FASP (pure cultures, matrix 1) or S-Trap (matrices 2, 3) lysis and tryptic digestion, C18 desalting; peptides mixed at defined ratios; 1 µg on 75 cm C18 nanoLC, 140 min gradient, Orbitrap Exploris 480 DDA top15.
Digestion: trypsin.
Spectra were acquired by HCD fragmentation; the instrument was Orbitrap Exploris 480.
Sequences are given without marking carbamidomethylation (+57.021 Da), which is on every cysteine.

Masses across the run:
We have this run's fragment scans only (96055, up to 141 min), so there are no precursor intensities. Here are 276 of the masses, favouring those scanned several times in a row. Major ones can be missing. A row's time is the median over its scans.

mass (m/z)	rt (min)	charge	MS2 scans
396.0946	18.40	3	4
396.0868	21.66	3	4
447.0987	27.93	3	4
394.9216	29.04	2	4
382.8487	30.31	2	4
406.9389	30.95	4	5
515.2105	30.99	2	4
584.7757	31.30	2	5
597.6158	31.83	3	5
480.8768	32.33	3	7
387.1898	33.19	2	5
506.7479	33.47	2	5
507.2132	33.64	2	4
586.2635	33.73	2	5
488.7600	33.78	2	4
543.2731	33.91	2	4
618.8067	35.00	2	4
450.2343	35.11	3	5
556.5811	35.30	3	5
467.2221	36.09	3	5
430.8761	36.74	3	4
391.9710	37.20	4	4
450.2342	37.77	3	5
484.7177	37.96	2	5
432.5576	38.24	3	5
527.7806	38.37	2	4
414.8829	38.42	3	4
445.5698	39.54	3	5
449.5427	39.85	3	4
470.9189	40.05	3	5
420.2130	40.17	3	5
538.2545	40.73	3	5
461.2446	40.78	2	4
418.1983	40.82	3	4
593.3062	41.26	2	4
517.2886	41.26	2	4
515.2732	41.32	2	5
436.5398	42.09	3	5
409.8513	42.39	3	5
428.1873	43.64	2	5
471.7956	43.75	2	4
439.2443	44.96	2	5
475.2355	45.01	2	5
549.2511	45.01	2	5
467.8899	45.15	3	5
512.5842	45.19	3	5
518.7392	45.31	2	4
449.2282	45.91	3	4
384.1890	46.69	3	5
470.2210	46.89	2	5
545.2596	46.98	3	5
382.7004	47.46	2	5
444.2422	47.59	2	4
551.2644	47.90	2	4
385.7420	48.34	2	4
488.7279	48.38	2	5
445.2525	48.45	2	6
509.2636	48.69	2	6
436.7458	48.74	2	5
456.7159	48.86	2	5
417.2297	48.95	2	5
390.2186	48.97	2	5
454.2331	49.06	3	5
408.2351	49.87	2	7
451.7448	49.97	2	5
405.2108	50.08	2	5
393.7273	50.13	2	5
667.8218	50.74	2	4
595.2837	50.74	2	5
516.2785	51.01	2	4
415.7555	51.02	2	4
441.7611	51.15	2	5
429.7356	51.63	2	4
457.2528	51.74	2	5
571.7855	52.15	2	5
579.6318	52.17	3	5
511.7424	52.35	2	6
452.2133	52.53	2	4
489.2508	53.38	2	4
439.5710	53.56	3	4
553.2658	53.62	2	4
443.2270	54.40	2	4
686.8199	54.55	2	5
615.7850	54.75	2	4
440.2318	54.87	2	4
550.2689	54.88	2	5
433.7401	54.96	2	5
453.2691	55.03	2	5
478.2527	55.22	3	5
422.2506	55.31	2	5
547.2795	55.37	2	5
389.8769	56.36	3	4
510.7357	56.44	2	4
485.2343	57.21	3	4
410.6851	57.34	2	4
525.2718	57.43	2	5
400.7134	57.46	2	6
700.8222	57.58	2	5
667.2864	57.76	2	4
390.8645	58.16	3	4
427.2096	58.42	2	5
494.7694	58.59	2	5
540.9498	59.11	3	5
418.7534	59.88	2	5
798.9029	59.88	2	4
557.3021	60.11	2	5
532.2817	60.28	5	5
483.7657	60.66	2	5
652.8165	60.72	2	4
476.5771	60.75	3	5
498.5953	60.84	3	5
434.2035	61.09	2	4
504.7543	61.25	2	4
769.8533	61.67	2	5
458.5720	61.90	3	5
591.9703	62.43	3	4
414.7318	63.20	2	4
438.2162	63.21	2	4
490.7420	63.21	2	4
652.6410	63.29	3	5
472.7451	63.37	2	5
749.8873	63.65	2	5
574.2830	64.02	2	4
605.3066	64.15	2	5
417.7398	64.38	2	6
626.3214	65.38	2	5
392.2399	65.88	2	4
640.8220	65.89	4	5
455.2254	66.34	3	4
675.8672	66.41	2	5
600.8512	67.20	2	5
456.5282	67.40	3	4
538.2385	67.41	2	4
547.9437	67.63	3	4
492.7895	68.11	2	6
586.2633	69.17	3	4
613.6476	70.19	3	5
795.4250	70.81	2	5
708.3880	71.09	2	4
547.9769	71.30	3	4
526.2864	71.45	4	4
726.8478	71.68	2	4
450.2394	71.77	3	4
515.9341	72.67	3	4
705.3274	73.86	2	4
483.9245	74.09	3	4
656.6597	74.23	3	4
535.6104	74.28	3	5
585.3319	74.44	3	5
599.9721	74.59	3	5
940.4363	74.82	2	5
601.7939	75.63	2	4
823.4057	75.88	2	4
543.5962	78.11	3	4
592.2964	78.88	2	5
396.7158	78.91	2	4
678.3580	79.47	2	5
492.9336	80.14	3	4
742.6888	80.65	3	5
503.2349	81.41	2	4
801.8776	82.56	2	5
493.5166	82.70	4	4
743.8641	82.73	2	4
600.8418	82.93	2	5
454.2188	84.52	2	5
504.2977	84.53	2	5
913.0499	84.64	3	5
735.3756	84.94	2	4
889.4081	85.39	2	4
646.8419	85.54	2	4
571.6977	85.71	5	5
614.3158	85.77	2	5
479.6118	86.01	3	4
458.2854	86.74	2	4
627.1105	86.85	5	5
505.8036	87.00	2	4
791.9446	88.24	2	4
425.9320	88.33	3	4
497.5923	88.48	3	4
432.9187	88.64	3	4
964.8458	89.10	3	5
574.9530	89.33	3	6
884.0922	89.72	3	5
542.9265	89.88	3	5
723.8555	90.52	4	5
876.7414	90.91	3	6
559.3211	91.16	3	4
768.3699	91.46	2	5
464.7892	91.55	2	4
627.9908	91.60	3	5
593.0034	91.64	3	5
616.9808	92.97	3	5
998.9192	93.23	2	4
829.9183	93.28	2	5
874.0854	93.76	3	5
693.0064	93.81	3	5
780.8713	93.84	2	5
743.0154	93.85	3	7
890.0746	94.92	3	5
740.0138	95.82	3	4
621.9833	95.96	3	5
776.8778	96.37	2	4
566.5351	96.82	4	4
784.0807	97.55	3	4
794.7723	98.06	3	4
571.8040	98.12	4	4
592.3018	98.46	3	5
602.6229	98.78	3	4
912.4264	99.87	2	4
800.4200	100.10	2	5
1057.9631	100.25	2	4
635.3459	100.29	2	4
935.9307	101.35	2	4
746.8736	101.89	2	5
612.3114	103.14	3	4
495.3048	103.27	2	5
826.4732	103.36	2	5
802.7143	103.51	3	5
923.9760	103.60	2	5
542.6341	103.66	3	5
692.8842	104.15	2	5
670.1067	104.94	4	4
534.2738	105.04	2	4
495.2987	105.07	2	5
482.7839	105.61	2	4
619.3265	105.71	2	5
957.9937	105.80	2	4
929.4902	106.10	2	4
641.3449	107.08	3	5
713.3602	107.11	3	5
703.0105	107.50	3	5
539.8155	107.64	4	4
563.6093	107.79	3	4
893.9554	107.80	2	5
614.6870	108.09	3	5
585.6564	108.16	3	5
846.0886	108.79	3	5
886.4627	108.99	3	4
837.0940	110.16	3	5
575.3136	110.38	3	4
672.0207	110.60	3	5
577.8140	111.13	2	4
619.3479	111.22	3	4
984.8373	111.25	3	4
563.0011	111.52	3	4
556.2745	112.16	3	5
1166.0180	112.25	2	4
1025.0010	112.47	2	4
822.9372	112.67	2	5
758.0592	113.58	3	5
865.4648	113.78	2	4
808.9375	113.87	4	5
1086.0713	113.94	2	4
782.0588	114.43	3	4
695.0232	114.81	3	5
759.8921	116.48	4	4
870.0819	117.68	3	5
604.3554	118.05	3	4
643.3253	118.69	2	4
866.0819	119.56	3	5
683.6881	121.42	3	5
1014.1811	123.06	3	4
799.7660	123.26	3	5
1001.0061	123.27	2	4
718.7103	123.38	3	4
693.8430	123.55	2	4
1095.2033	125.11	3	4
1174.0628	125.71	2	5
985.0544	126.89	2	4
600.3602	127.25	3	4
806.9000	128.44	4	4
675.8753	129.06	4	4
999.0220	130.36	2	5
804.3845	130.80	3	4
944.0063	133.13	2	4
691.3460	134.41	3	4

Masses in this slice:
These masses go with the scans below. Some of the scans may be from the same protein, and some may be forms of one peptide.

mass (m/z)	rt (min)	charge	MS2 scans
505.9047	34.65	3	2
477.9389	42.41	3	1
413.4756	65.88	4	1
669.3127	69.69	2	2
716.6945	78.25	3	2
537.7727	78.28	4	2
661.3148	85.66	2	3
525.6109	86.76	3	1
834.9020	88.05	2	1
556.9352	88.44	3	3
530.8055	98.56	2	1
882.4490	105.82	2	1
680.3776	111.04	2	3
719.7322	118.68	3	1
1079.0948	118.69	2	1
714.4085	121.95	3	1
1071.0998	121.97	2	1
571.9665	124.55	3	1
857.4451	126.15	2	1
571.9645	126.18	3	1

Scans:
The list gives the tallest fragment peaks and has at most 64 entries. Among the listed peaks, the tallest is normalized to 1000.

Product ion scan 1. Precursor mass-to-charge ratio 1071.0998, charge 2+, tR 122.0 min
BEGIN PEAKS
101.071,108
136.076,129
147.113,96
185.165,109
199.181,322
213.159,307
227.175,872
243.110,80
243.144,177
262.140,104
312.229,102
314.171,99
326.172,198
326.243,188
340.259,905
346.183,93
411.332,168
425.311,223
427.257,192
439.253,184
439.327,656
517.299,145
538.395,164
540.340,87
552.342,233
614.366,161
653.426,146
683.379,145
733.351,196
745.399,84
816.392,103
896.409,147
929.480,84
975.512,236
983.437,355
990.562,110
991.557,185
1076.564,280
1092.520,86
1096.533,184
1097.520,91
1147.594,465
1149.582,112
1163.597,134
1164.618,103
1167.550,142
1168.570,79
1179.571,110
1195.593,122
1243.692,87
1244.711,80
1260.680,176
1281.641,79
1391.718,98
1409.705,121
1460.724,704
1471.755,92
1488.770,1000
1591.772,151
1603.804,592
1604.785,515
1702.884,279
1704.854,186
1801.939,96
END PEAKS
Peptide: LIIVVDPMLATGNSSIAAIDK
ID confidence: 0.99
Source protein: Uracil phosphoribosyltransferase (upp, Q1MMV8, Rhizobium johnstonii)
Peaks accounted for: 147.113 (y1) | 185.165 (IV-CO internal) | 199.181 (a2) | 213.159 (IV internal) | 227.175 (b2) | 262.140 (y2) | 312.229 (IVV internal) | 314.171 (VVD internal) | 326.243 (IIV internal) | 340.259 (b3) | 411.332 (a4) | 425.311 (IIVV internal) | 427.257 (IVVD internal) | 439.327 (b4) | 517.299 (y5) | 538.395 (b5) | 653.426 (b6) | 975.512 (y10) | 1076.564 (y11) | 1147.594 (y12) | 1260.680 (y13) | 1391.718 (y14) | 1471.755 (y15-NH3) | 1488.770 (y15) | 1603.804 (y16) | 1702.884 (y17) | 1801.939 (y18)
Probably mixed in: PIDILMPALSPTMEEGTLSK, 2+, precursor 1072.05. Ions: 326.172 (b3) | 439.253 (b4) | 552.342 (b5) | 683.379 (b6) | 1092.520 (y10) | 1460.724 (y14) | 1591.772 (y15) | 1704.854 (y16)

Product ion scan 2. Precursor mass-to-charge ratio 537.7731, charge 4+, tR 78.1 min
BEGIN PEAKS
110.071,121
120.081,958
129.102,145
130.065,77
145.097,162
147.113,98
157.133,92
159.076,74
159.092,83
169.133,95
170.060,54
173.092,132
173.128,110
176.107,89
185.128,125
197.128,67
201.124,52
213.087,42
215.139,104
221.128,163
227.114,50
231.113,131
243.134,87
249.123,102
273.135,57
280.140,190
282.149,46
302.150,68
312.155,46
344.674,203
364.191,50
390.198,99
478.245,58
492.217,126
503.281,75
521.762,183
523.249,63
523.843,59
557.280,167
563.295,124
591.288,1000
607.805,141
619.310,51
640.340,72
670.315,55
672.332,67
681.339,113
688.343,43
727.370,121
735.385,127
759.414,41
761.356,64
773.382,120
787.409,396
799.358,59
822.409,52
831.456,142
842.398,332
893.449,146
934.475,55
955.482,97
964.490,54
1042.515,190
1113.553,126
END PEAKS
Peptide: AAHPDVPVFTASIDSHLNEK
ID confidence: 0.99
Source protein: Uracil phosphoribosyltransferase (upp, Q1MMV8, Rhizobium johnstonii)
Peaks accounted for: 110.071 (Imm-H) | 120.081 (Imm-F) | 129.102 (y1-H2O) | 145.097 (TA-CO internal) | 147.113 (y1) | 159.076 (AS internal) | 169.133 (VP-CO internal) | 173.092 (TA internal) | 173.128 (SI-CO internal) | 197.128 (VP internal) | 201.124 (SI internal) | 213.087 (PD internal) | 221.128 (FT-CO internal) | 231.113 (FT-H2O internal) | 249.123 (FT internal) | 280.140 (b3) | 312.155 (PDV internal) | 344.674 (b7 2+) | 364.191 (y6 2+) | 390.198 (y3) | 478.245 (y8 2+) | 492.217 (b5) | 503.281 (y4) | 521.762 (y9 2+) | 557.280 (y10 2+) | 563.295 (a6) | 591.288 (b6) | 607.805 (y11 2+) | 640.340 (y5) | 672.332 (y12-H2O 2+) | 681.339 (y12 2+) | 688.343 (b7) | 727.370 (y6) | 759.414 (a8) | 787.409 (b8) | 842.398 (y7) | 934.475 (b9) | 955.482 (y8) | 1042.515 (y9) | 1113.553 (y10)

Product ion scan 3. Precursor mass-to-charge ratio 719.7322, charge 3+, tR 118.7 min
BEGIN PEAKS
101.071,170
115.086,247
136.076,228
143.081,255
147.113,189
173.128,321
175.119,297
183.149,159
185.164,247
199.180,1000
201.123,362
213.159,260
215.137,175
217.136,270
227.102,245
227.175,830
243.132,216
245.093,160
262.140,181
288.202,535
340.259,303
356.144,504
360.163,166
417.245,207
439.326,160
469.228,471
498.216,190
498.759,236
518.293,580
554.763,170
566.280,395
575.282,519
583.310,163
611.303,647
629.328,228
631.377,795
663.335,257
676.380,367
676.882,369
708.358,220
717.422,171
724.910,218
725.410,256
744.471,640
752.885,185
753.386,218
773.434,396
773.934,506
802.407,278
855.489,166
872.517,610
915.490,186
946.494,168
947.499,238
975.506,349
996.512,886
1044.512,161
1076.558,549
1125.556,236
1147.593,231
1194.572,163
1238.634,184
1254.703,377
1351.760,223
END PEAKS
Compared with scan 1, the neutral mass is about 15.99 Da heavier. Shared peaks include that scan's b2, b3, b4, y1, y2, y10, y11 and y12.
Peptide: LIIVVDPM(ox)LATGNSSIAAIDK
ID confidence: 0.99
Source protein: Uracil phosphoribosyltransferase (upp, Q1MMV8, Rhizobium johnstonii)
Peaks accounted for: 147.113 (y1) | 199.180 (a2) | 227.175 (b2) | 262.140 (y2) | 340.259 (b3) | 439.326 (b4) | 752.885 (y15 2+) | 753.386 (y15 2+ iso1) | 975.506 (y10) | 1076.558 (y11) | 1147.593 (y12)
Probably mixed in: AAPEELPPPPADVQLLTEIR, 3+, precursor 719.39. Ions: 143.081 (b2) | 175.119 (y1) | 288.202 (y2) | 417.245 (y3) | 498.216 (b5) | 518.293 (y4) | 611.303 (b6) | 631.377 (y5) | 708.358 (b7) | 872.517 (y7) | 1254.703 (y11) | 1351.760 (y12)

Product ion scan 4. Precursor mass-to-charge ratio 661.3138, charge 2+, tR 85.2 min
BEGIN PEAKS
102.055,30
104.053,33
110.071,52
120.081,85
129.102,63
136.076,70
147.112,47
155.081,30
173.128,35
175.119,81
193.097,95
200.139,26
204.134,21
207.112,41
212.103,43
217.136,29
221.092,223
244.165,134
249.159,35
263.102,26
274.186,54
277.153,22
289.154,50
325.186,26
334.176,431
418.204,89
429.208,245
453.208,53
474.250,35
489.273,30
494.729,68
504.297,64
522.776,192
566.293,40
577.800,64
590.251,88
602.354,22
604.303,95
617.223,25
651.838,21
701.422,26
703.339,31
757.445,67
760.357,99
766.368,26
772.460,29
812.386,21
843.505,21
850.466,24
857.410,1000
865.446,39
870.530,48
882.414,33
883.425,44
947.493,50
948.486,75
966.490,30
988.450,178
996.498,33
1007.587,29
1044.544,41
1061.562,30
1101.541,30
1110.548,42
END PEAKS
Peptide: GYIMPGLGDAGDR
ID confidence: 0.99
Source protein: Uracil phosphoribosyltransferase (upp, Q1MMV8, Rhizobium johnstonii)
Peaks accounted for: 104.053 (Imm-M) | 136.076 (Imm-Y) | 155.081 (PG internal) | 175.119 (y1) | 193.097 (a2) | 221.092 (b2) | 249.159 (YI-CO internal) | 277.153 (YI internal) | 325.186 (PGLG internal) | 334.176 (b3) | 418.204 (y4) | 429.208 (y9 2+) | 494.729 (y10 2+) | 590.251 (y6) | 703.339 (y7) | 760.357 (y8) | 857.410 (y9) | 988.450 (y10) | 1101.541 (y11)

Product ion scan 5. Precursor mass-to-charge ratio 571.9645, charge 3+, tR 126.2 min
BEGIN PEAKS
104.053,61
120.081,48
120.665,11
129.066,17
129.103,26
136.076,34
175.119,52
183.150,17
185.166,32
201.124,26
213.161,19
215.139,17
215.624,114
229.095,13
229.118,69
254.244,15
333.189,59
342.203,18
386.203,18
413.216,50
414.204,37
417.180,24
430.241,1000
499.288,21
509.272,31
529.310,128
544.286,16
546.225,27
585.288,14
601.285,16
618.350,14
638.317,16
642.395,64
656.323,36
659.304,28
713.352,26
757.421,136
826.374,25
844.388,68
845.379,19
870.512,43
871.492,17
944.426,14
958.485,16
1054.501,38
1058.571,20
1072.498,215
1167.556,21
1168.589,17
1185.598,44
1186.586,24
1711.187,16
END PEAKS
Peptide: AGN(deam)GLLEGMLDLVPSAR
ID confidence: 0.95
Source protein: Uracil phosphoribosyltransferase (upp, Q1MMV8, Rhizobium johnstonii)
Peaks accounted for: 104.053 (Imm-M) | 129.066 (b2) | 175.119 (y1) | 185.166 (LV-CO internal) | 201.124 (LD-CO internal) | 213.161 (LV internal) | 215.624 (y4 2+) | 229.118 (LD internal) | 333.189 (y3) | 342.203 (LDL internal) | 386.203 (a5) | 413.216 (y4-NH3) | 414.204 (b5) | 417.180 (GMLD internal) | 430.241 (y4) | 509.272 (b6-H2O) | 529.310 (y5) | 638.317 (b7-H2O) | 642.395 (y6) | 656.323 (b7) | 713.352 (b8) | 757.421 (y7) | 826.374 (b9-H2O) | 844.388 (b9) | 870.512 (y8) | 1054.501 (b11-H2O) | 1058.571 (y10) | 1072.498 (b11) | 1185.598 (b12)

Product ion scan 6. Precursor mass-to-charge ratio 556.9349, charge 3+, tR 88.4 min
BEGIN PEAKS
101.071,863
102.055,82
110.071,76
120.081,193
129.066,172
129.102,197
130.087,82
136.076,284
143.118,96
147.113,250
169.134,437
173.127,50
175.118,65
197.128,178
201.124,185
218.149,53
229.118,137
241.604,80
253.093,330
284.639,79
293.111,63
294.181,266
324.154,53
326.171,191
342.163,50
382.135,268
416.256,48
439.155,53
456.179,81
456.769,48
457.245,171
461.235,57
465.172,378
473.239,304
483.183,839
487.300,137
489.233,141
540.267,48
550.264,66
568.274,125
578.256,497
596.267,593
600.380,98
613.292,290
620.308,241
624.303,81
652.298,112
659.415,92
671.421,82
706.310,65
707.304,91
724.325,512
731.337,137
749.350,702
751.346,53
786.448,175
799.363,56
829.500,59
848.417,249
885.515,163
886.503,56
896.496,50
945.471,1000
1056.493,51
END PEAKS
Peptide: DHETLQPVEYYFK
ID confidence: 0.99
Source protein: Uracil phosphoribosyltransferase (upp, Q1MMV8, Rhizobium johnstonii)
Peaks accounted for: 101.071 (Imm-Q) | 102.055 (Imm-E) | 110.071 (Imm-H) | 120.081 (Imm-F) | 129.102 (y1-H2O) | 130.087 (y1-NH3) | 136.076 (Imm-Y) | 147.113 (y1) | 169.134 (PV-CO internal) | 197.128 (PV internal) | 253.093 (b2) | 293.111 (EY internal) | 294.181 (y2) | 326.171 (PVE internal) | 382.135 (b3) | 456.179 (EYY internal) | 457.245 (y3) | 465.172 (b4-H2O) | 473.239 (y7 2+) | 483.183 (b4) | 489.233 (PVEY internal) | 568.274 (a5) | 578.256 (b5-H2O) | 596.267 (b5) | 620.308 (y4) | 652.298 (PVEYY internal) | 706.310 (b6-H2O) | 707.304 (b6-NH3) | 724.325 (b6) | 731.337 (y5-H2O) | 749.350 (y5) | 799.363 (PVEYYF internal) | 848.417 (y6) | 945.471 (y7) | 1056.493 (y8-NH3)
Probably mixed in: EVVDALAAAVR, 2+, precursor 557.32. Ions: 175.118 (y1) | 229.118 (b2) | 487.300 (y5) | 600.380 (y6) | 671.421 (y7) | 786.448 (y8) | 885.515 (y9)

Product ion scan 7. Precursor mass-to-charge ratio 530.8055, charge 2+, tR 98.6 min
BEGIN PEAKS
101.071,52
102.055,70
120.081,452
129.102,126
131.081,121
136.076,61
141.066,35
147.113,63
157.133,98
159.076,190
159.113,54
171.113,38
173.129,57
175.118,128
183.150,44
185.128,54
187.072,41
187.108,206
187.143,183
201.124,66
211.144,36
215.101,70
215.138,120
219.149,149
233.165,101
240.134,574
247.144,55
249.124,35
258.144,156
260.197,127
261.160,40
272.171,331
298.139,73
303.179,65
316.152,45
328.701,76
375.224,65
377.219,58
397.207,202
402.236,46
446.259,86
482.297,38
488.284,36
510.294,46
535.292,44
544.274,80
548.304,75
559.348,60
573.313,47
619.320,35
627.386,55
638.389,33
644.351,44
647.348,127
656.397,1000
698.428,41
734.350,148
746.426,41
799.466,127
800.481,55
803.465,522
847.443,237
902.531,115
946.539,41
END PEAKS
Peptide: ASVFPLADLK
ID confidence: 0.99
Source protein: Methyltransferase (RL1075, Q1MKD3, Rhizobium johnstonii)
Peaks accounted for: 120.081 (Imm-F) | 129.102 (y1-H2O) | 131.081 (a2) | 141.066 (b2-H2O) | 147.113 (y1) | 157.133 (LA-CO internal) | 159.076 (b2) | 159.113 (SV-CO internal) | 183.150 (PL-CO internal) | 185.128 (LA internal) | 187.072 (AD internal) | 187.108 (SV internal) | 211.144 (PL internal) | 219.149 (VF-CO internal) | 240.134 (b3-H2O) | 247.144 (VF internal) | 258.144 (b3) | 260.197 (y2) | 328.701 (y6 2+) | 375.224 (y3) | 397.207 (PLAD internal) | 402.236 (y7 2+) | 446.259 (y4) | 510.294 (PLADL internal) | 559.348 (y5) | 638.389 (y6-H2O) | 656.397 (y6) | 803.465 (y7) | 902.531 (y8)

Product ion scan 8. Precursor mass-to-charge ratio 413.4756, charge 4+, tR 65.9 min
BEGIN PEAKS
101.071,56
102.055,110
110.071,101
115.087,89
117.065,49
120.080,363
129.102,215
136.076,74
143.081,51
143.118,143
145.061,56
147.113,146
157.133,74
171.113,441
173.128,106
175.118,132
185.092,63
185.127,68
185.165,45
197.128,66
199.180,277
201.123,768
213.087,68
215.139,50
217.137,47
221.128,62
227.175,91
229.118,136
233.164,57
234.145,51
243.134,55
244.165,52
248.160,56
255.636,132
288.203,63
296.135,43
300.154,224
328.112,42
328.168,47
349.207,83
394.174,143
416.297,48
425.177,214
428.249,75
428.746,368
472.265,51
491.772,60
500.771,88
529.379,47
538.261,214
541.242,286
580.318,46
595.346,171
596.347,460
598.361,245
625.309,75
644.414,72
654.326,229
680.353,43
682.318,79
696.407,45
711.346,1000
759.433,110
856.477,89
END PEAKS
Peptide: SAHEILGSPDDLKLR
ID confidence: 0.99
Source protein: DUF1810 domain-containing protein (pRL110425, Q1M5W1, Rhizobium johnstonii)
Peaks accounted for: 102.055 (Imm-E) | 110.071 (Imm-H) | 175.118 (y1) | 288.203 (y2) | 296.135 (b3) | 416.297 (y3) | 425.177 (b4) | 428.746 (y7 2+) | 472.265 (y8 2+) | 491.772 (y9-H2O 2+) | 500.771 (y9 2+) | 529.379 (y4) | 538.261 (b5) | 644.414 (y5) | 759.433 (y6) | 856.477 (y7)

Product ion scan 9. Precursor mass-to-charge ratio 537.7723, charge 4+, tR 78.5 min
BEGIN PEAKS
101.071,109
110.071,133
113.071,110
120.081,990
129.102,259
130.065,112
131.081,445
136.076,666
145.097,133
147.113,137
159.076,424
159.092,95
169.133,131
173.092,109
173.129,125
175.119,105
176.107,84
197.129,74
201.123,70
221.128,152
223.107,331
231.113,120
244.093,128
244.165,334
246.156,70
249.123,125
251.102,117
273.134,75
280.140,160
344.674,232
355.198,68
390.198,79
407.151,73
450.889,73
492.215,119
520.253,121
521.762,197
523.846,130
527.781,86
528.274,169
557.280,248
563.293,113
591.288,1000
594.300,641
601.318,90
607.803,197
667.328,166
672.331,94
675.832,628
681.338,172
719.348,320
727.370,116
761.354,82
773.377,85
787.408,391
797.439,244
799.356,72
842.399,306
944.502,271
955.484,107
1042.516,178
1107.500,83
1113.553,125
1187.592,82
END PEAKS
The same precursor as scan 2 and at about the same time. The peaks in common include scan 2's y7, y8, y9, y9 2+, y10, y10 2+, y11 2+ and y12 2+.
Peptide: AAHPDVPVFTASIDSHLNEK
ID confidence: 0.99
Source protein: Uracil phosphoribosyltransferase (upp, Q1MMV8, Rhizobium johnstonii)
Peaks accounted for: 110.071 (Imm-H) | 120.081 (Imm-F) | 129.102 (y1-H2O) | 147.113 (y1) | 280.140 (b3) | 344.674 (b7 2+) | 390.198 (y3) | 492.215 (b5) | 521.762 (y9 2+) | 557.280 (y10 2+) | 563.293 (a6) | 591.288 (b6) | 607.803 (y11 2+) | 672.331 (y12-H2O 2+) | 681.338 (y12 2+) | 727.370 (y6) | 787.408 (b8) | 842.399 (y7) | 955.484 (y8) | 1042.516 (y9) | 1113.553 (y10)

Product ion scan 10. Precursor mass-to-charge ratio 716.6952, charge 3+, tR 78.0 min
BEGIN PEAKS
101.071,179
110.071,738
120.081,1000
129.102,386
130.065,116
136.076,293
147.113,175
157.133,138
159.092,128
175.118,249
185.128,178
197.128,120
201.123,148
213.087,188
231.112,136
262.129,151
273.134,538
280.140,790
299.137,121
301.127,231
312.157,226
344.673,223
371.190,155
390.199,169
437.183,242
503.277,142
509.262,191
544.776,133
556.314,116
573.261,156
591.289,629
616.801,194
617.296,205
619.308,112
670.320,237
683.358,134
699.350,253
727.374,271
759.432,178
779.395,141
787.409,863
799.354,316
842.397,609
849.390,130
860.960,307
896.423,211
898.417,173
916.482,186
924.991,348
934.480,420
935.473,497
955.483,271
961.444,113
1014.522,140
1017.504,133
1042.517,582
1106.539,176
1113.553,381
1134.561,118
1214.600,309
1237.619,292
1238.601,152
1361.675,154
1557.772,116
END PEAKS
Same neutral mass as scan 2, at another charge and at about the same time. Shared peaks include scan 2's y1, y3, y4, y6, y7, y8, y9 and y10.
Peptide: AAHPDVPVFTASIDSHLNEK
ID confidence: 0.99
Source protein: Uracil phosphoribosyltransferase (upp, Q1MMV8, Rhizobium johnstonii)
Peaks accounted for: 110.071 (Imm-H) | 120.081 (Imm-F) | 129.102 (y1-H2O) | 147.113 (y1) | 197.128 (VP internal) | 201.123 (SI internal) | 213.087 (PD internal) | 262.129 (b3-H2O) | 280.140 (b3) | 312.157 (y5-NH3 2+) | 344.673 (b7 2+) | 390.199 (y3) | 503.277 (y4) | 509.262 (b10-H2O 2+) | 544.776 (b11-H2O 2+) | 591.289 (b6) | 727.374 (y6) | 779.395 (y14 2+) | 787.409 (b8) | 842.397 (y7) | 934.480 (b9) | 955.483 (y8) | 1017.504 (b10-H2O) | 1042.517 (y9) | 1113.553 (y10) | 1214.600 (y11) | 1361.675 (y12) | 1557.772 (y14)

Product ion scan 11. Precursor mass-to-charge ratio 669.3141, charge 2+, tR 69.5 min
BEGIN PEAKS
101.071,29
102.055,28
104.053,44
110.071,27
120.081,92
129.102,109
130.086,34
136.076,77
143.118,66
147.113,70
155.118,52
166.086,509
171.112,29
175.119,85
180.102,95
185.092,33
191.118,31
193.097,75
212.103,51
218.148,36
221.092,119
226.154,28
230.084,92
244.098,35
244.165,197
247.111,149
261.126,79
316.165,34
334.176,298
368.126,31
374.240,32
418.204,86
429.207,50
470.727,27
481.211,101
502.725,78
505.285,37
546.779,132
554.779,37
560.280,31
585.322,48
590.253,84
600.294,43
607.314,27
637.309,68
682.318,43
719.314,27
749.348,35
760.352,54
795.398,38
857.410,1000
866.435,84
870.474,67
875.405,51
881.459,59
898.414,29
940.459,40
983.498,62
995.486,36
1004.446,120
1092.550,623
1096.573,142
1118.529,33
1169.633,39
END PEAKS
Relative to scan 4, the neutral mass is about 16.00 Da heavier. Recurring here: scan 4's b2, b3, y1, y4, y6, y8, y9 and y9 2+. Moved by the same mass, divided by the ion's charge: scan 4's y10 to 1004.446, y10 2+ to 502.725.
Peptide: GYIM(ox)PGLGDAGDR
ID confidence: 0.99
Source protein: Uracil phosphoribosyltransferase (upp, Q1MMV8, Rhizobium johnstonii)
Peaks accounted for: 104.053 (Imm-M) | 136.076 (Imm-Y) | 175.119 (y1) | 193.097 (a2) | 221.092 (b2) | 316.165 (b3-H2O) | 334.176 (b3) | 418.204 (y4) | 429.207 (y9 2+) | 470.727 (y10-CH4SO 2+) | 481.211 (b4) | 502.725 (y10 2+) | 590.253 (y6) | 637.309 (precursor-CH4SO 2+) | 760.352 (y8) | 857.410 (y9) | 1004.446 (y10)

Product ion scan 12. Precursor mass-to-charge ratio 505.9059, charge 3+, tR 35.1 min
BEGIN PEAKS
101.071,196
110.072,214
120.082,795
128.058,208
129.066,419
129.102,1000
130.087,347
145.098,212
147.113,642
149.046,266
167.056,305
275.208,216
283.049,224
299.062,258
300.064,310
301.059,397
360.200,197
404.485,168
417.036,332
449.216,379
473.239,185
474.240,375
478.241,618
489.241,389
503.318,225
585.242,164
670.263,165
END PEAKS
Peptide: unassigned

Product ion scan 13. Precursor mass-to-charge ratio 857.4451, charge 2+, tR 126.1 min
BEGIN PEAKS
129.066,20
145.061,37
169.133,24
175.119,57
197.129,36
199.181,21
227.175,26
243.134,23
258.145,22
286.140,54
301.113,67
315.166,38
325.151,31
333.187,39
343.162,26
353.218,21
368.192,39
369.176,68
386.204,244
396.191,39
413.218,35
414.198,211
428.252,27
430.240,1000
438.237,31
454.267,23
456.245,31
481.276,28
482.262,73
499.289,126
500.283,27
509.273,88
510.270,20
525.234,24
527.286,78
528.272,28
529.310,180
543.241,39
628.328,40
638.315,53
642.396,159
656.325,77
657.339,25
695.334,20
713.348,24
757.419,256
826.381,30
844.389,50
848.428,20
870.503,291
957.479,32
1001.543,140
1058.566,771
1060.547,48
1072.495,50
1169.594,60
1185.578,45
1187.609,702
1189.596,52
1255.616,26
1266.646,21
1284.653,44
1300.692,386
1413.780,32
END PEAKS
Same neutral mass as scan 5, at another charge and at about the same time. The peaks in common include that scan's y1, y3, y4, y5, y6, y7, y8 and y10.
Peptide: AGN(deam)GLLEGMLDLVPSAR
ID confidence: 0.98
Source protein: Uracil phosphoribosyltransferase (upp, Q1MMV8, Rhizobium johnstonii)
Peaks accounted for: 129.066 (b2) | 169.133 (VP-CO internal) | 175.119 (y1) | 197.129 (VP internal) | 199.181 (LL-CO internal) | 227.175 (LL internal) | 243.134 (LE internal) | 286.140 (N(deam)GL internal) | 301.113 (b4) | 333.187 (y3) | 343.162 (GN(deam)GL internal) | 386.204 (a5) | 396.191 (b5-H2O) | 413.218 (y4-NH3) | 414.198 (b5) | 430.240 (y4) | 499.289 (a6) | 509.273 (b6-H2O) | 527.286 (b6) | 529.310 (y5) | 628.328 (a7) | 638.315 (b7-H2O) | 642.396 (y6) | 656.325 (b7) | 695.334 (b8-H2O) | 713.348 (b8) | 757.419 (y7) | 826.381 (b9-H2O) | 844.389 (b9) | 870.503 (y8) | 957.479 (b10) | 1001.543 (y9) | 1058.566 (y10) | 1072.495 (b11) | 1169.594 (y11-H2O) | 1185.578 (b12) | 1187.609 (y11) | 1266.646 (b13-H2O) | 1284.653 (b13) | 1300.692 (y12) | 1413.780 (y13)

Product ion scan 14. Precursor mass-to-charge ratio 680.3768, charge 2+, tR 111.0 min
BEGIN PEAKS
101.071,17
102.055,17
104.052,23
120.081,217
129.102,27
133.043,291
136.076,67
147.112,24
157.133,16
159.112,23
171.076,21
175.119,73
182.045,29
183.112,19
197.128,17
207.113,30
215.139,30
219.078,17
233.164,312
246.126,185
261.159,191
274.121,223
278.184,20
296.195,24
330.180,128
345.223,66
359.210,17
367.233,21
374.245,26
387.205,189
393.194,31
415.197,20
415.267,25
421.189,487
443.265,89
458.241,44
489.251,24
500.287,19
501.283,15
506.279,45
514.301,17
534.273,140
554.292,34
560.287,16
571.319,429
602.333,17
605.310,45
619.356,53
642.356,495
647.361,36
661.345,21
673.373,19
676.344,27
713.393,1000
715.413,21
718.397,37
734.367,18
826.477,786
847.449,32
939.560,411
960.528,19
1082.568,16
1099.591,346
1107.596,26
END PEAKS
Peptide: FLCLLAAPEGIR
ID confidence: 0.99
Source protein: Uracil phosphoribosyltransferase (upp, Q1MMV8, Rhizobium johnstonii)
Peaks accounted for: 102.055 (Imm-E) | 120.081 (Imm-F) | 133.043 (Imm-C(cam)) | 175.119 (y1) | 233.164 (a2) | 246.126 (LC-CO internal) | 261.159 (b2) | 274.121 (LC internal) | 345.223 (y3) | 387.205 (LCL internal) | 393.194 (a3) | 421.189 (b3) | 458.241 (CLLA internal) | 500.287 (LCLL internal) | 506.279 (a4) | 534.273 (b4) | 554.292 (y5-NH3) | 571.319 (y5) | 642.356 (y6) | 647.361 (b5) | 713.393 (y7) | 718.397 (b6) | 826.477 (y8) | 939.560 (y9) | 1082.568 (y10-NH3) | 1099.591 (y10)
Probably mixed in: DM(ox)GGTPDLMFIIDTNKEK, 3+, precursor 680.99. Ions: 147.112 (y1) | 734.367 (y6) | 847.449 (y7) | 960.528 (y8) | 1107.596 (y9)

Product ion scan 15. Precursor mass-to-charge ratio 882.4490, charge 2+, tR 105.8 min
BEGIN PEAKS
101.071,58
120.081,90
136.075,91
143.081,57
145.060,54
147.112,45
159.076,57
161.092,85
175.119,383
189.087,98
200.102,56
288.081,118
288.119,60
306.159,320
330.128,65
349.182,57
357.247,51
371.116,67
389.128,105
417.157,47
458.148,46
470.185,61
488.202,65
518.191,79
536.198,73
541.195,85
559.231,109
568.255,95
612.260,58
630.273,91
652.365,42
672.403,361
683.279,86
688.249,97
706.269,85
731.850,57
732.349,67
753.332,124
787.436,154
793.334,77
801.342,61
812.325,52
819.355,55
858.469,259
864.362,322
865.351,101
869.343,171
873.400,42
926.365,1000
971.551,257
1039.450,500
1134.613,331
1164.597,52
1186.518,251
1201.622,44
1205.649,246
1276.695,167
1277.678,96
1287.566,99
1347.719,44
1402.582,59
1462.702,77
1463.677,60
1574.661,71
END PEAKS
Peptide: SAEEAAAYLADPILSSR
ID confidence: 0.99
Source protein: DUF1810 domain-containing protein (pRL110425, Q1M5W1, Rhizobium johnstonii)
Peaks accounted for: 136.075 (Imm-Y) | 159.076 (b2) | 175.119 (y1) | 288.119 (b3) | 330.128 (AEE internal) | 349.182 (y3) | 417.157 (b4) | 470.185 (b5-H2O) | 488.202 (b5) | 559.231 (b6) | 612.260 (b7-H2O) | 630.273 (b7) | 672.403 (y6) | 787.436 (y7) | 793.334 (b8) | 858.469 (y8) | 971.551 (y9) | 1134.613 (y10) | 1205.649 (y11) | 1276.695 (y12) | 1347.719 (y13)

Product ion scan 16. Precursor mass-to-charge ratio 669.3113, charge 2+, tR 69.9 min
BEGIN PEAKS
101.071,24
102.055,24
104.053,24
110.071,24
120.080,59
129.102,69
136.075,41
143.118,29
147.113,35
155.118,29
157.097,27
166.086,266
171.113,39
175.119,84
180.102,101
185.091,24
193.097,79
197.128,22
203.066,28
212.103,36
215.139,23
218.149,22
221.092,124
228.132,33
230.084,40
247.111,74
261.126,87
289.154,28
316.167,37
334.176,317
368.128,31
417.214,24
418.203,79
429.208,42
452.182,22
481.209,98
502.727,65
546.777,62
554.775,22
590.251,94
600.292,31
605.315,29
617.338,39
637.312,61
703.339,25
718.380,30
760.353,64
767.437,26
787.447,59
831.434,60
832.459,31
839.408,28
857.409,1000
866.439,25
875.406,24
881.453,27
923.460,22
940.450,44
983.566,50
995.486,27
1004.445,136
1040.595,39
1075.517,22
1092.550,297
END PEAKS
The same precursor as scan 11 and at about the same time. The peaks in common include that scan's y1, y4, y6, y8, y9, y9 2+, y10 and y10 2+.
Peptide: GYIM(ox)PGLGDAGDR
ID confidence: 0.99
Source protein: Uracil phosphoribosyltransferase (upp, Q1MMV8, Rhizobium johnstonii)
Peaks accounted for: 104.053 (Imm-M) | 136.075 (Imm-Y) | 143.118 (GL-CO internal) | 171.113 (GL internal) | 175.119 (y1) | 193.097 (a2) | 221.092 (b2) | 228.132 (GLG internal) | 261.126 (IM(ox) internal) | 316.167 (b3-H2O) | 334.176 (b3) | 417.214 (b4-CH4SO) | 418.203 (y4) | 429.208 (y9 2+) | 481.209 (b4) | 502.727 (y10 2+) | 590.251 (y6) | 637.312 (precursor-CH4SO 2+) | 703.339 (y7) | 760.353 (y8) | 857.409 (y9) | 940.450 (y10-CH4SO) | 1004.445 (y10)

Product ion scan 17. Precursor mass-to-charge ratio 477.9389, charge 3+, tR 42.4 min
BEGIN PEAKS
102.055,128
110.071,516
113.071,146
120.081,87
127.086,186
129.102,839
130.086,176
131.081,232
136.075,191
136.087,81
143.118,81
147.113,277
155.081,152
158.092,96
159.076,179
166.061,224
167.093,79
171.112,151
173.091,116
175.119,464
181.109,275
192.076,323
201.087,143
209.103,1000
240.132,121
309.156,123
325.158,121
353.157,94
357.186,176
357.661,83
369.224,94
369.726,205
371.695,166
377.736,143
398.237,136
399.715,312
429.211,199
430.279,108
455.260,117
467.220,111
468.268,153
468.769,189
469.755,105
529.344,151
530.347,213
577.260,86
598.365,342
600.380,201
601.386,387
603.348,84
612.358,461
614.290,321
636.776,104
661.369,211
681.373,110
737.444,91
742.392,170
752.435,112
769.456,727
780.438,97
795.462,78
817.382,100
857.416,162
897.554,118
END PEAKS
Peptide: AHPTQKPEALLAR
ID confidence: 0.90
Source protein: Methyltransferase (RL1075, Q1MKD3, Rhizobium johnstonii)
Peaks accounted for: 102.055 (Imm-E) | 110.071 (Imm-H) | 158.092 (y1-NH3) | 175.119 (y1) | 181.109 (a2) | 209.103 (b2) | 455.260 (PTQK internal) | 603.348 (y11-H2O 2+) | 612.358 (y11 2+) | 742.392 (b7-H2O) | 752.435 (y7-NH3) | 769.456 (y7) | 897.554 (y8)

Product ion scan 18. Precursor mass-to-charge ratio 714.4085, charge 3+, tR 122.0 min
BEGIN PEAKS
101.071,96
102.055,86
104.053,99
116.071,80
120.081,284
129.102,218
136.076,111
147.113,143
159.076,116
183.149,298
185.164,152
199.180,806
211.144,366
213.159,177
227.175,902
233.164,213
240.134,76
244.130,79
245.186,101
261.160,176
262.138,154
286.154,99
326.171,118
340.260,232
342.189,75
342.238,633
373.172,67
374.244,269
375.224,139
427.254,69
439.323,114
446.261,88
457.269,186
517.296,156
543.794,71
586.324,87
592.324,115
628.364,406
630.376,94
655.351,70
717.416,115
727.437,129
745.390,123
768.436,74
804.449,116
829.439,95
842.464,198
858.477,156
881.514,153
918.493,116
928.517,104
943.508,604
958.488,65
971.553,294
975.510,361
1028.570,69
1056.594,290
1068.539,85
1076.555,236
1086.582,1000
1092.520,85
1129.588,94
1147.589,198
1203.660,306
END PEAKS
Same neutral mass as scan 1, in a different charge state and at about the same time. The peaks in common include scan 1's b3, b4, y1, y2, y5, y10, y11 and y12.
Peptide: LIIVVDPMLATGNSSIAAIDK
ID confidence: 0.90
Source protein: Uracil phosphoribosyltransferase (upp, Q1MMV8, Rhizobium johnstonii)
Peaks accounted for: 104.053 (Imm-M) | 129.102 (y1-H2O) | 147.113 (y1) | 199.180 (a2) | 227.175 (b2) | 244.130 (y2-H2O) | 262.138 (y2) | 340.260 (b3) | 375.224 (y3) | 427.254 (IVVD internal) | 439.323 (b4) | 446.261 (y4) | 517.296 (y5) | 630.376 (y6) | 717.416 (y7) | 804.449 (y8) | 881.514 (b8) | 918.493 (y9) | 958.488 (y10-NH3) | 975.510 (y10) | 1076.555 (y11) | 1129.588 (y12-H2O) | 1147.589 (y12)

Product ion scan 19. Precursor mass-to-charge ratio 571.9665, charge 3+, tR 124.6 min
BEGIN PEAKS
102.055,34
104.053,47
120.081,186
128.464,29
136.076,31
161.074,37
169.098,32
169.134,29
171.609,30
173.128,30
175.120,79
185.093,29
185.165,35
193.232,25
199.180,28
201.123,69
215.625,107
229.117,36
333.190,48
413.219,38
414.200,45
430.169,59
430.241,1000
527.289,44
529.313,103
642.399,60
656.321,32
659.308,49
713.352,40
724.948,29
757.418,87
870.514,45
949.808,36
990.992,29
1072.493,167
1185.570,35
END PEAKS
The same neutral mass as scan 13, at another charge, but 2 min earlier. The peaks in common include scan 13's b12, y1, y3, y4, y5, y6, y7 and y8.
Peptide: AGN(deam)GLLEGMLDLVPSAR
ID confidence: 0.90
Source protein: Uracil phosphoribosyltransferase (upp, Q1MMV8, Rhizobium johnstonii)
Peaks accounted for: 102.055 (Imm-E) | 104.053 (Imm-M) | 175.120 (y1) | 185.093 (PS internal) | 201.123 (LD-CO internal) | 215.625 (y4 2+) | 229.117 (LD internal) | 333.190 (y3) | 413.219 (y4-NH3) | 414.200 (b5) | 430.241 (y4) | 527.289 (b6) | 529.313 (y5) | 642.399 (y6) | 656.321 (b7) | 713.352 (b8) | 757.418 (y7) | 870.514 (y8) | 1072.493 (b11) | 1185.570 (b12)

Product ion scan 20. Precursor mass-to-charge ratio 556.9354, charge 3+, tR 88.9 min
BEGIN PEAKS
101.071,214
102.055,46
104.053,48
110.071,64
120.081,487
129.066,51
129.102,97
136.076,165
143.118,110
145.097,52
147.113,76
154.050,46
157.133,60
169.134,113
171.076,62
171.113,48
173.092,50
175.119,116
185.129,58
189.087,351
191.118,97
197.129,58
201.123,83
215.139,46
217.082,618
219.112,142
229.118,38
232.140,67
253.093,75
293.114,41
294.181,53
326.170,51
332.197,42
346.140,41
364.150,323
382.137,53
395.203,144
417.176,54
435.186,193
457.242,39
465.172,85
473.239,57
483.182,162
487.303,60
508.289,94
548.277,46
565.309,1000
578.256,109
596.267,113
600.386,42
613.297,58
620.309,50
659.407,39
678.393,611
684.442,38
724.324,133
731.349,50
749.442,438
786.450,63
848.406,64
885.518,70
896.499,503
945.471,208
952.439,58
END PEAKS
The same precursor as scan 6 and at about the same time. Recurring here: that scan's b5, b6, y1, y2, y3, y4, y7 and y7 2+.
Peptide: DHETLQPVEYYFK
ID confidence: 0.99
Source protein: Uracil phosphoribosyltransferase (upp, Q1MMV8, Rhizobium johnstonii)
Peaks accounted for: 101.071 (Imm-Q) | 102.055 (Imm-E) | 110.071 (Imm-H) | 120.081 (Imm-F) | 129.102 (y1-H2O) | 136.076 (Imm-Y) | 147.113 (y1) | 253.093 (b2) | 294.181 (y2) | 326.170 (PVE internal) | 382.137 (b3) | 457.242 (y3) | 465.172 (b4-H2O) | 473.239 (y7 2+) | 483.182 (b4) | 578.256 (b5-H2O) | 596.267 (b5) | 620.309 (y4) | 724.324 (b6) | 945.471 (y7)
Probably mixed in: SEFALGLYGR, 2+, precursor 556.79. Ions: 175.119 (y1) | 217.082 (b2) | 232.140 (y2) | 364.150 (b3) | 395.203 (y3) | 435.186 (b4) | 508.289 (y4) | 565.309 (y5) | 678.393 (y6) | 896.499 (y8)

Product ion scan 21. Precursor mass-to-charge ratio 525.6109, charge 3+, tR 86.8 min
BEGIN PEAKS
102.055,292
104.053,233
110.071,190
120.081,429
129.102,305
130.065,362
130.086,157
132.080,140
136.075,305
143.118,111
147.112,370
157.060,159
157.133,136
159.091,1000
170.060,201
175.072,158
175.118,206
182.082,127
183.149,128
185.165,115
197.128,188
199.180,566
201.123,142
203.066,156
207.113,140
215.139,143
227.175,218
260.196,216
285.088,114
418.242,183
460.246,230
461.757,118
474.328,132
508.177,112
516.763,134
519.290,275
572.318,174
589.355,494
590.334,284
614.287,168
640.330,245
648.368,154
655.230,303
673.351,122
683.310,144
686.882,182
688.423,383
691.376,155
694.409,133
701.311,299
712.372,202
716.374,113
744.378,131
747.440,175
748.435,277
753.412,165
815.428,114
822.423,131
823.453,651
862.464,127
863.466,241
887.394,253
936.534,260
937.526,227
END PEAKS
Peptide: SDSRPASWVDTIIK
ID confidence: 0.99
Source protein: Methyltransferase (RL1075, Q1MKD3, Rhizobium johnstonii)
Peaks accounted for: 129.102 (y1-H2O) | 130.086 (y1-NH3) | 147.112 (y1) | 159.091 (Imm-W) | 175.072 (a2) | 203.066 (b2) | 260.196 (y2) | 474.328 (y4) | 589.355 (y5) | 614.287 (b6) | 683.310 (b7-H2O) | 686.882 (y12 2+) | 688.423 (y6) | 887.394 (b8)

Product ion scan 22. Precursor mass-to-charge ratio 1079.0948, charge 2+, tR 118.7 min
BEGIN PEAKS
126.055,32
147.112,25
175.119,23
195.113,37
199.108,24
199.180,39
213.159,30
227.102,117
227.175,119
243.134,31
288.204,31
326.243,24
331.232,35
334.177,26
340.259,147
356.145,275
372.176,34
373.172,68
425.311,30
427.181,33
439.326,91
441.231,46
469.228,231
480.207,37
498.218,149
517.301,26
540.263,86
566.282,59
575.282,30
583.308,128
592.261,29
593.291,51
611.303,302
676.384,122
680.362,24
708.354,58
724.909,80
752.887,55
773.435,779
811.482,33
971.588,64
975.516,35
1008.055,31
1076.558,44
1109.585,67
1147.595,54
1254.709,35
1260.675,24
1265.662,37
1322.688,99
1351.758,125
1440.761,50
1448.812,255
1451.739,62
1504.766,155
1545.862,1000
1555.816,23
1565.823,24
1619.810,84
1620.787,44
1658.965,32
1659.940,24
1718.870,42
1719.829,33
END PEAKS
Same neutral mass as scan 3, in a different charge state and at about the same time. The peaks in common include that scan's b2, b3, b4, y1, y10, y11, y12 and y15 2+.
Peptide: LIIVVDPM(ox)LATGNSSIAAIDK
ID confidence: 0.99
Source protein: Uracil phosphoribosyltransferase (upp, Q1MMV8, Rhizobium johnstonii)
Peaks accounted for: 147.112 (y1) | 199.180 (a2) | 227.175 (b2) | 340.259 (b3) | 439.326 (b4) | 517.301 (y5) | 752.887 (y15 2+) | 975.516 (y10) | 1076.558 (y11) | 1147.595 (y12) | 1260.675 (y13) | 1440.761 (b14) | 1504.766 (y15) | 1619.810 (y16) | 1718.870 (y17)
Probably mixed in: AAPEELPPPPADVQLLTEIR, 2+, precursor 1078.59. Ions: 175.119 (y1) | 288.204 (y2) | 498.218 (b5) | 611.303 (b6) | 708.354 (b7) | 971.588 (y8) | 1254.709 (y11) | 1351.758 (y12) | 1448.812 (y13) | 1545.862 (y14)

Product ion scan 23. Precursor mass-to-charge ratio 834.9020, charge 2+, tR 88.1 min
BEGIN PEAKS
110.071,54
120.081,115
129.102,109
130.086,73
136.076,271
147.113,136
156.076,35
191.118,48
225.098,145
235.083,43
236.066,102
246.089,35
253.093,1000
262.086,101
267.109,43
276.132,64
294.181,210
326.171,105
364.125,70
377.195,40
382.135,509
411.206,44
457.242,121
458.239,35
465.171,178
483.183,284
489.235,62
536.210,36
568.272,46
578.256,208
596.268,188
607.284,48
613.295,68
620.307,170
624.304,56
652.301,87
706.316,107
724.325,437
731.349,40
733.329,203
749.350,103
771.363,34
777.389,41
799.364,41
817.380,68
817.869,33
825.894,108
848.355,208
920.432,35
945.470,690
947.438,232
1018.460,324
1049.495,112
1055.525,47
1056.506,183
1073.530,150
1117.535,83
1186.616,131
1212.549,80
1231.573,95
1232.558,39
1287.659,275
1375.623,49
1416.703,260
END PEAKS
The same neutral mass as scan 20, at another charge. The peaks in common include scan 20's b4, b5, b6, y1, y2, y3, y4 and y7.
Peptide: DHETLQPVEYYFK
ID confidence: 0.99
Source protein: Uracil phosphoribosyltransferase (upp, Q1MMV8, Rhizobium johnstonii)
Peaks accounted for: 110.071 (Imm-H) | 120.081 (Imm-F) | 129.102 (y1-H2O) | 130.086 (y1-NH3) | 136.076 (Imm-Y) | 147.113 (y1) | 225.098 (a2) | 235.083 (b2-H2O) | 253.093 (b2) | 267.109 (HE internal) | 294.181 (y2) | 326.171 (PVE internal) | 364.125 (b3-H2O) | 382.135 (b3) | 457.242 (y3) | 465.171 (b4-H2O) | 483.183 (b4) | 489.235 (PVEY internal) | 568.272 (a5) | 578.256 (b5-H2O) | 596.268 (b5) | 620.307 (y4) | 652.301 (PVEYY internal) | 706.316 (b6-H2O) | 724.325 (b6) | 749.350 (y5) | 777.389 (y12 2+) | 799.364 (PVEYYF internal) | 825.894 (precursor-H2O 2+) | 945.470 (y7) | 1049.495 (b9) | 1055.525 (y8-H2O) | 1056.506 (y8-NH3) | 1073.530 (y8) | 1186.616 (y9) | 1212.549 (b10) | 1287.659 (y10) | 1375.623 (b11) | 1416.703 (y11)
Probably mixed in: AFGYNVAVDGPSDAMR, 2+, precursor 835.39. Ions: 276.132 (b3) | 377.195 (y3) | 733.329 (y7) | 848.355 (y8) | 1018.460 (y10) | 1117.535 (y11) | 1231.573 (y12)

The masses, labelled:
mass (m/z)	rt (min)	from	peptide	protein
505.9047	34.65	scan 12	unknown	-
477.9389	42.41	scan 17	AHPTQKPEALLAR	Methyltransferase (Q1MKD3)
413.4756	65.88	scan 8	SAHEILGSPDDLKLR	DUF1810 domain-containing protein (Q1M5W1)
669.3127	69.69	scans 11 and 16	GYIM(ox)PGLGDAGDR	upp
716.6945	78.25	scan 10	AAHPDVPVFTASIDSHLNEK	upp
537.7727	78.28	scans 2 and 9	AAHPDVPVFTASIDSHLNEK	upp
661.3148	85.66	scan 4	GYIMPGLGDAGDR	upp
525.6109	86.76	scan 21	SDSRPASWVDTIIK	Methyltransferase (Q1MKD3)
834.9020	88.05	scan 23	DHETLQPVEYYFK	upp
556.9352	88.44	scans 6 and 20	DHETLQPVEYYFK	upp
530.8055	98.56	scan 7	ASVFPLADLK	Methyltransferase (Q1MKD3)
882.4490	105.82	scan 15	SAEEAAAYLADPILSSR	DUF1810 domain-containing protein (Q1M5W1)
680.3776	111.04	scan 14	FLCLLAAPEGIR	upp
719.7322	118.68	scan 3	LIIVVDPM(ox)LATGNSSIAAIDK	upp
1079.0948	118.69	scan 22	LIIVVDPM(ox)LATGNSSIAAIDK	upp
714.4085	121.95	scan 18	LIIVVDPMLATGNSSIAAIDK	upp
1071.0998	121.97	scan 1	LIIVVDPMLATGNSSIAAIDK	upp
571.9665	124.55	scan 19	AGN(deam)GLLEGMLDLVPSAR	upp
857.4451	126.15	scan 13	AGN(deam)GLLEGMLDLVPSAR	upp
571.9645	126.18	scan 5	AGN(deam)GLLEGMLDLVPSAR	upp

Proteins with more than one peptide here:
- Scans 1, 2, 3, 4, 5, 6, 9, 10, 11, 13, 14, 16, 18, 19, 20, 22 and 23: 6 peptides of Uracil phosphoribosyltransferase (upp, Q1MMV8, Rhizobium johnstonii). These scans cover residues 80-96, 105-117, 126-146, 157-168 and 172-204 of its 209 residues.
- Scans 7, 17 and 21: 3 peptides of Methyltransferase (RL1075, Q1MKD3, Rhizobium johnstonii). These scans cover residues 2-11, 16-29 and 207-219 of its 380 residues.
- Scans 8 and 15: 2 peptides of DUF1810 domain-containing protein (pRL110425, Q1M5W1, Rhizobium johnstonii). These scans cover residues 60-76 and 91-105 of its 146 residues.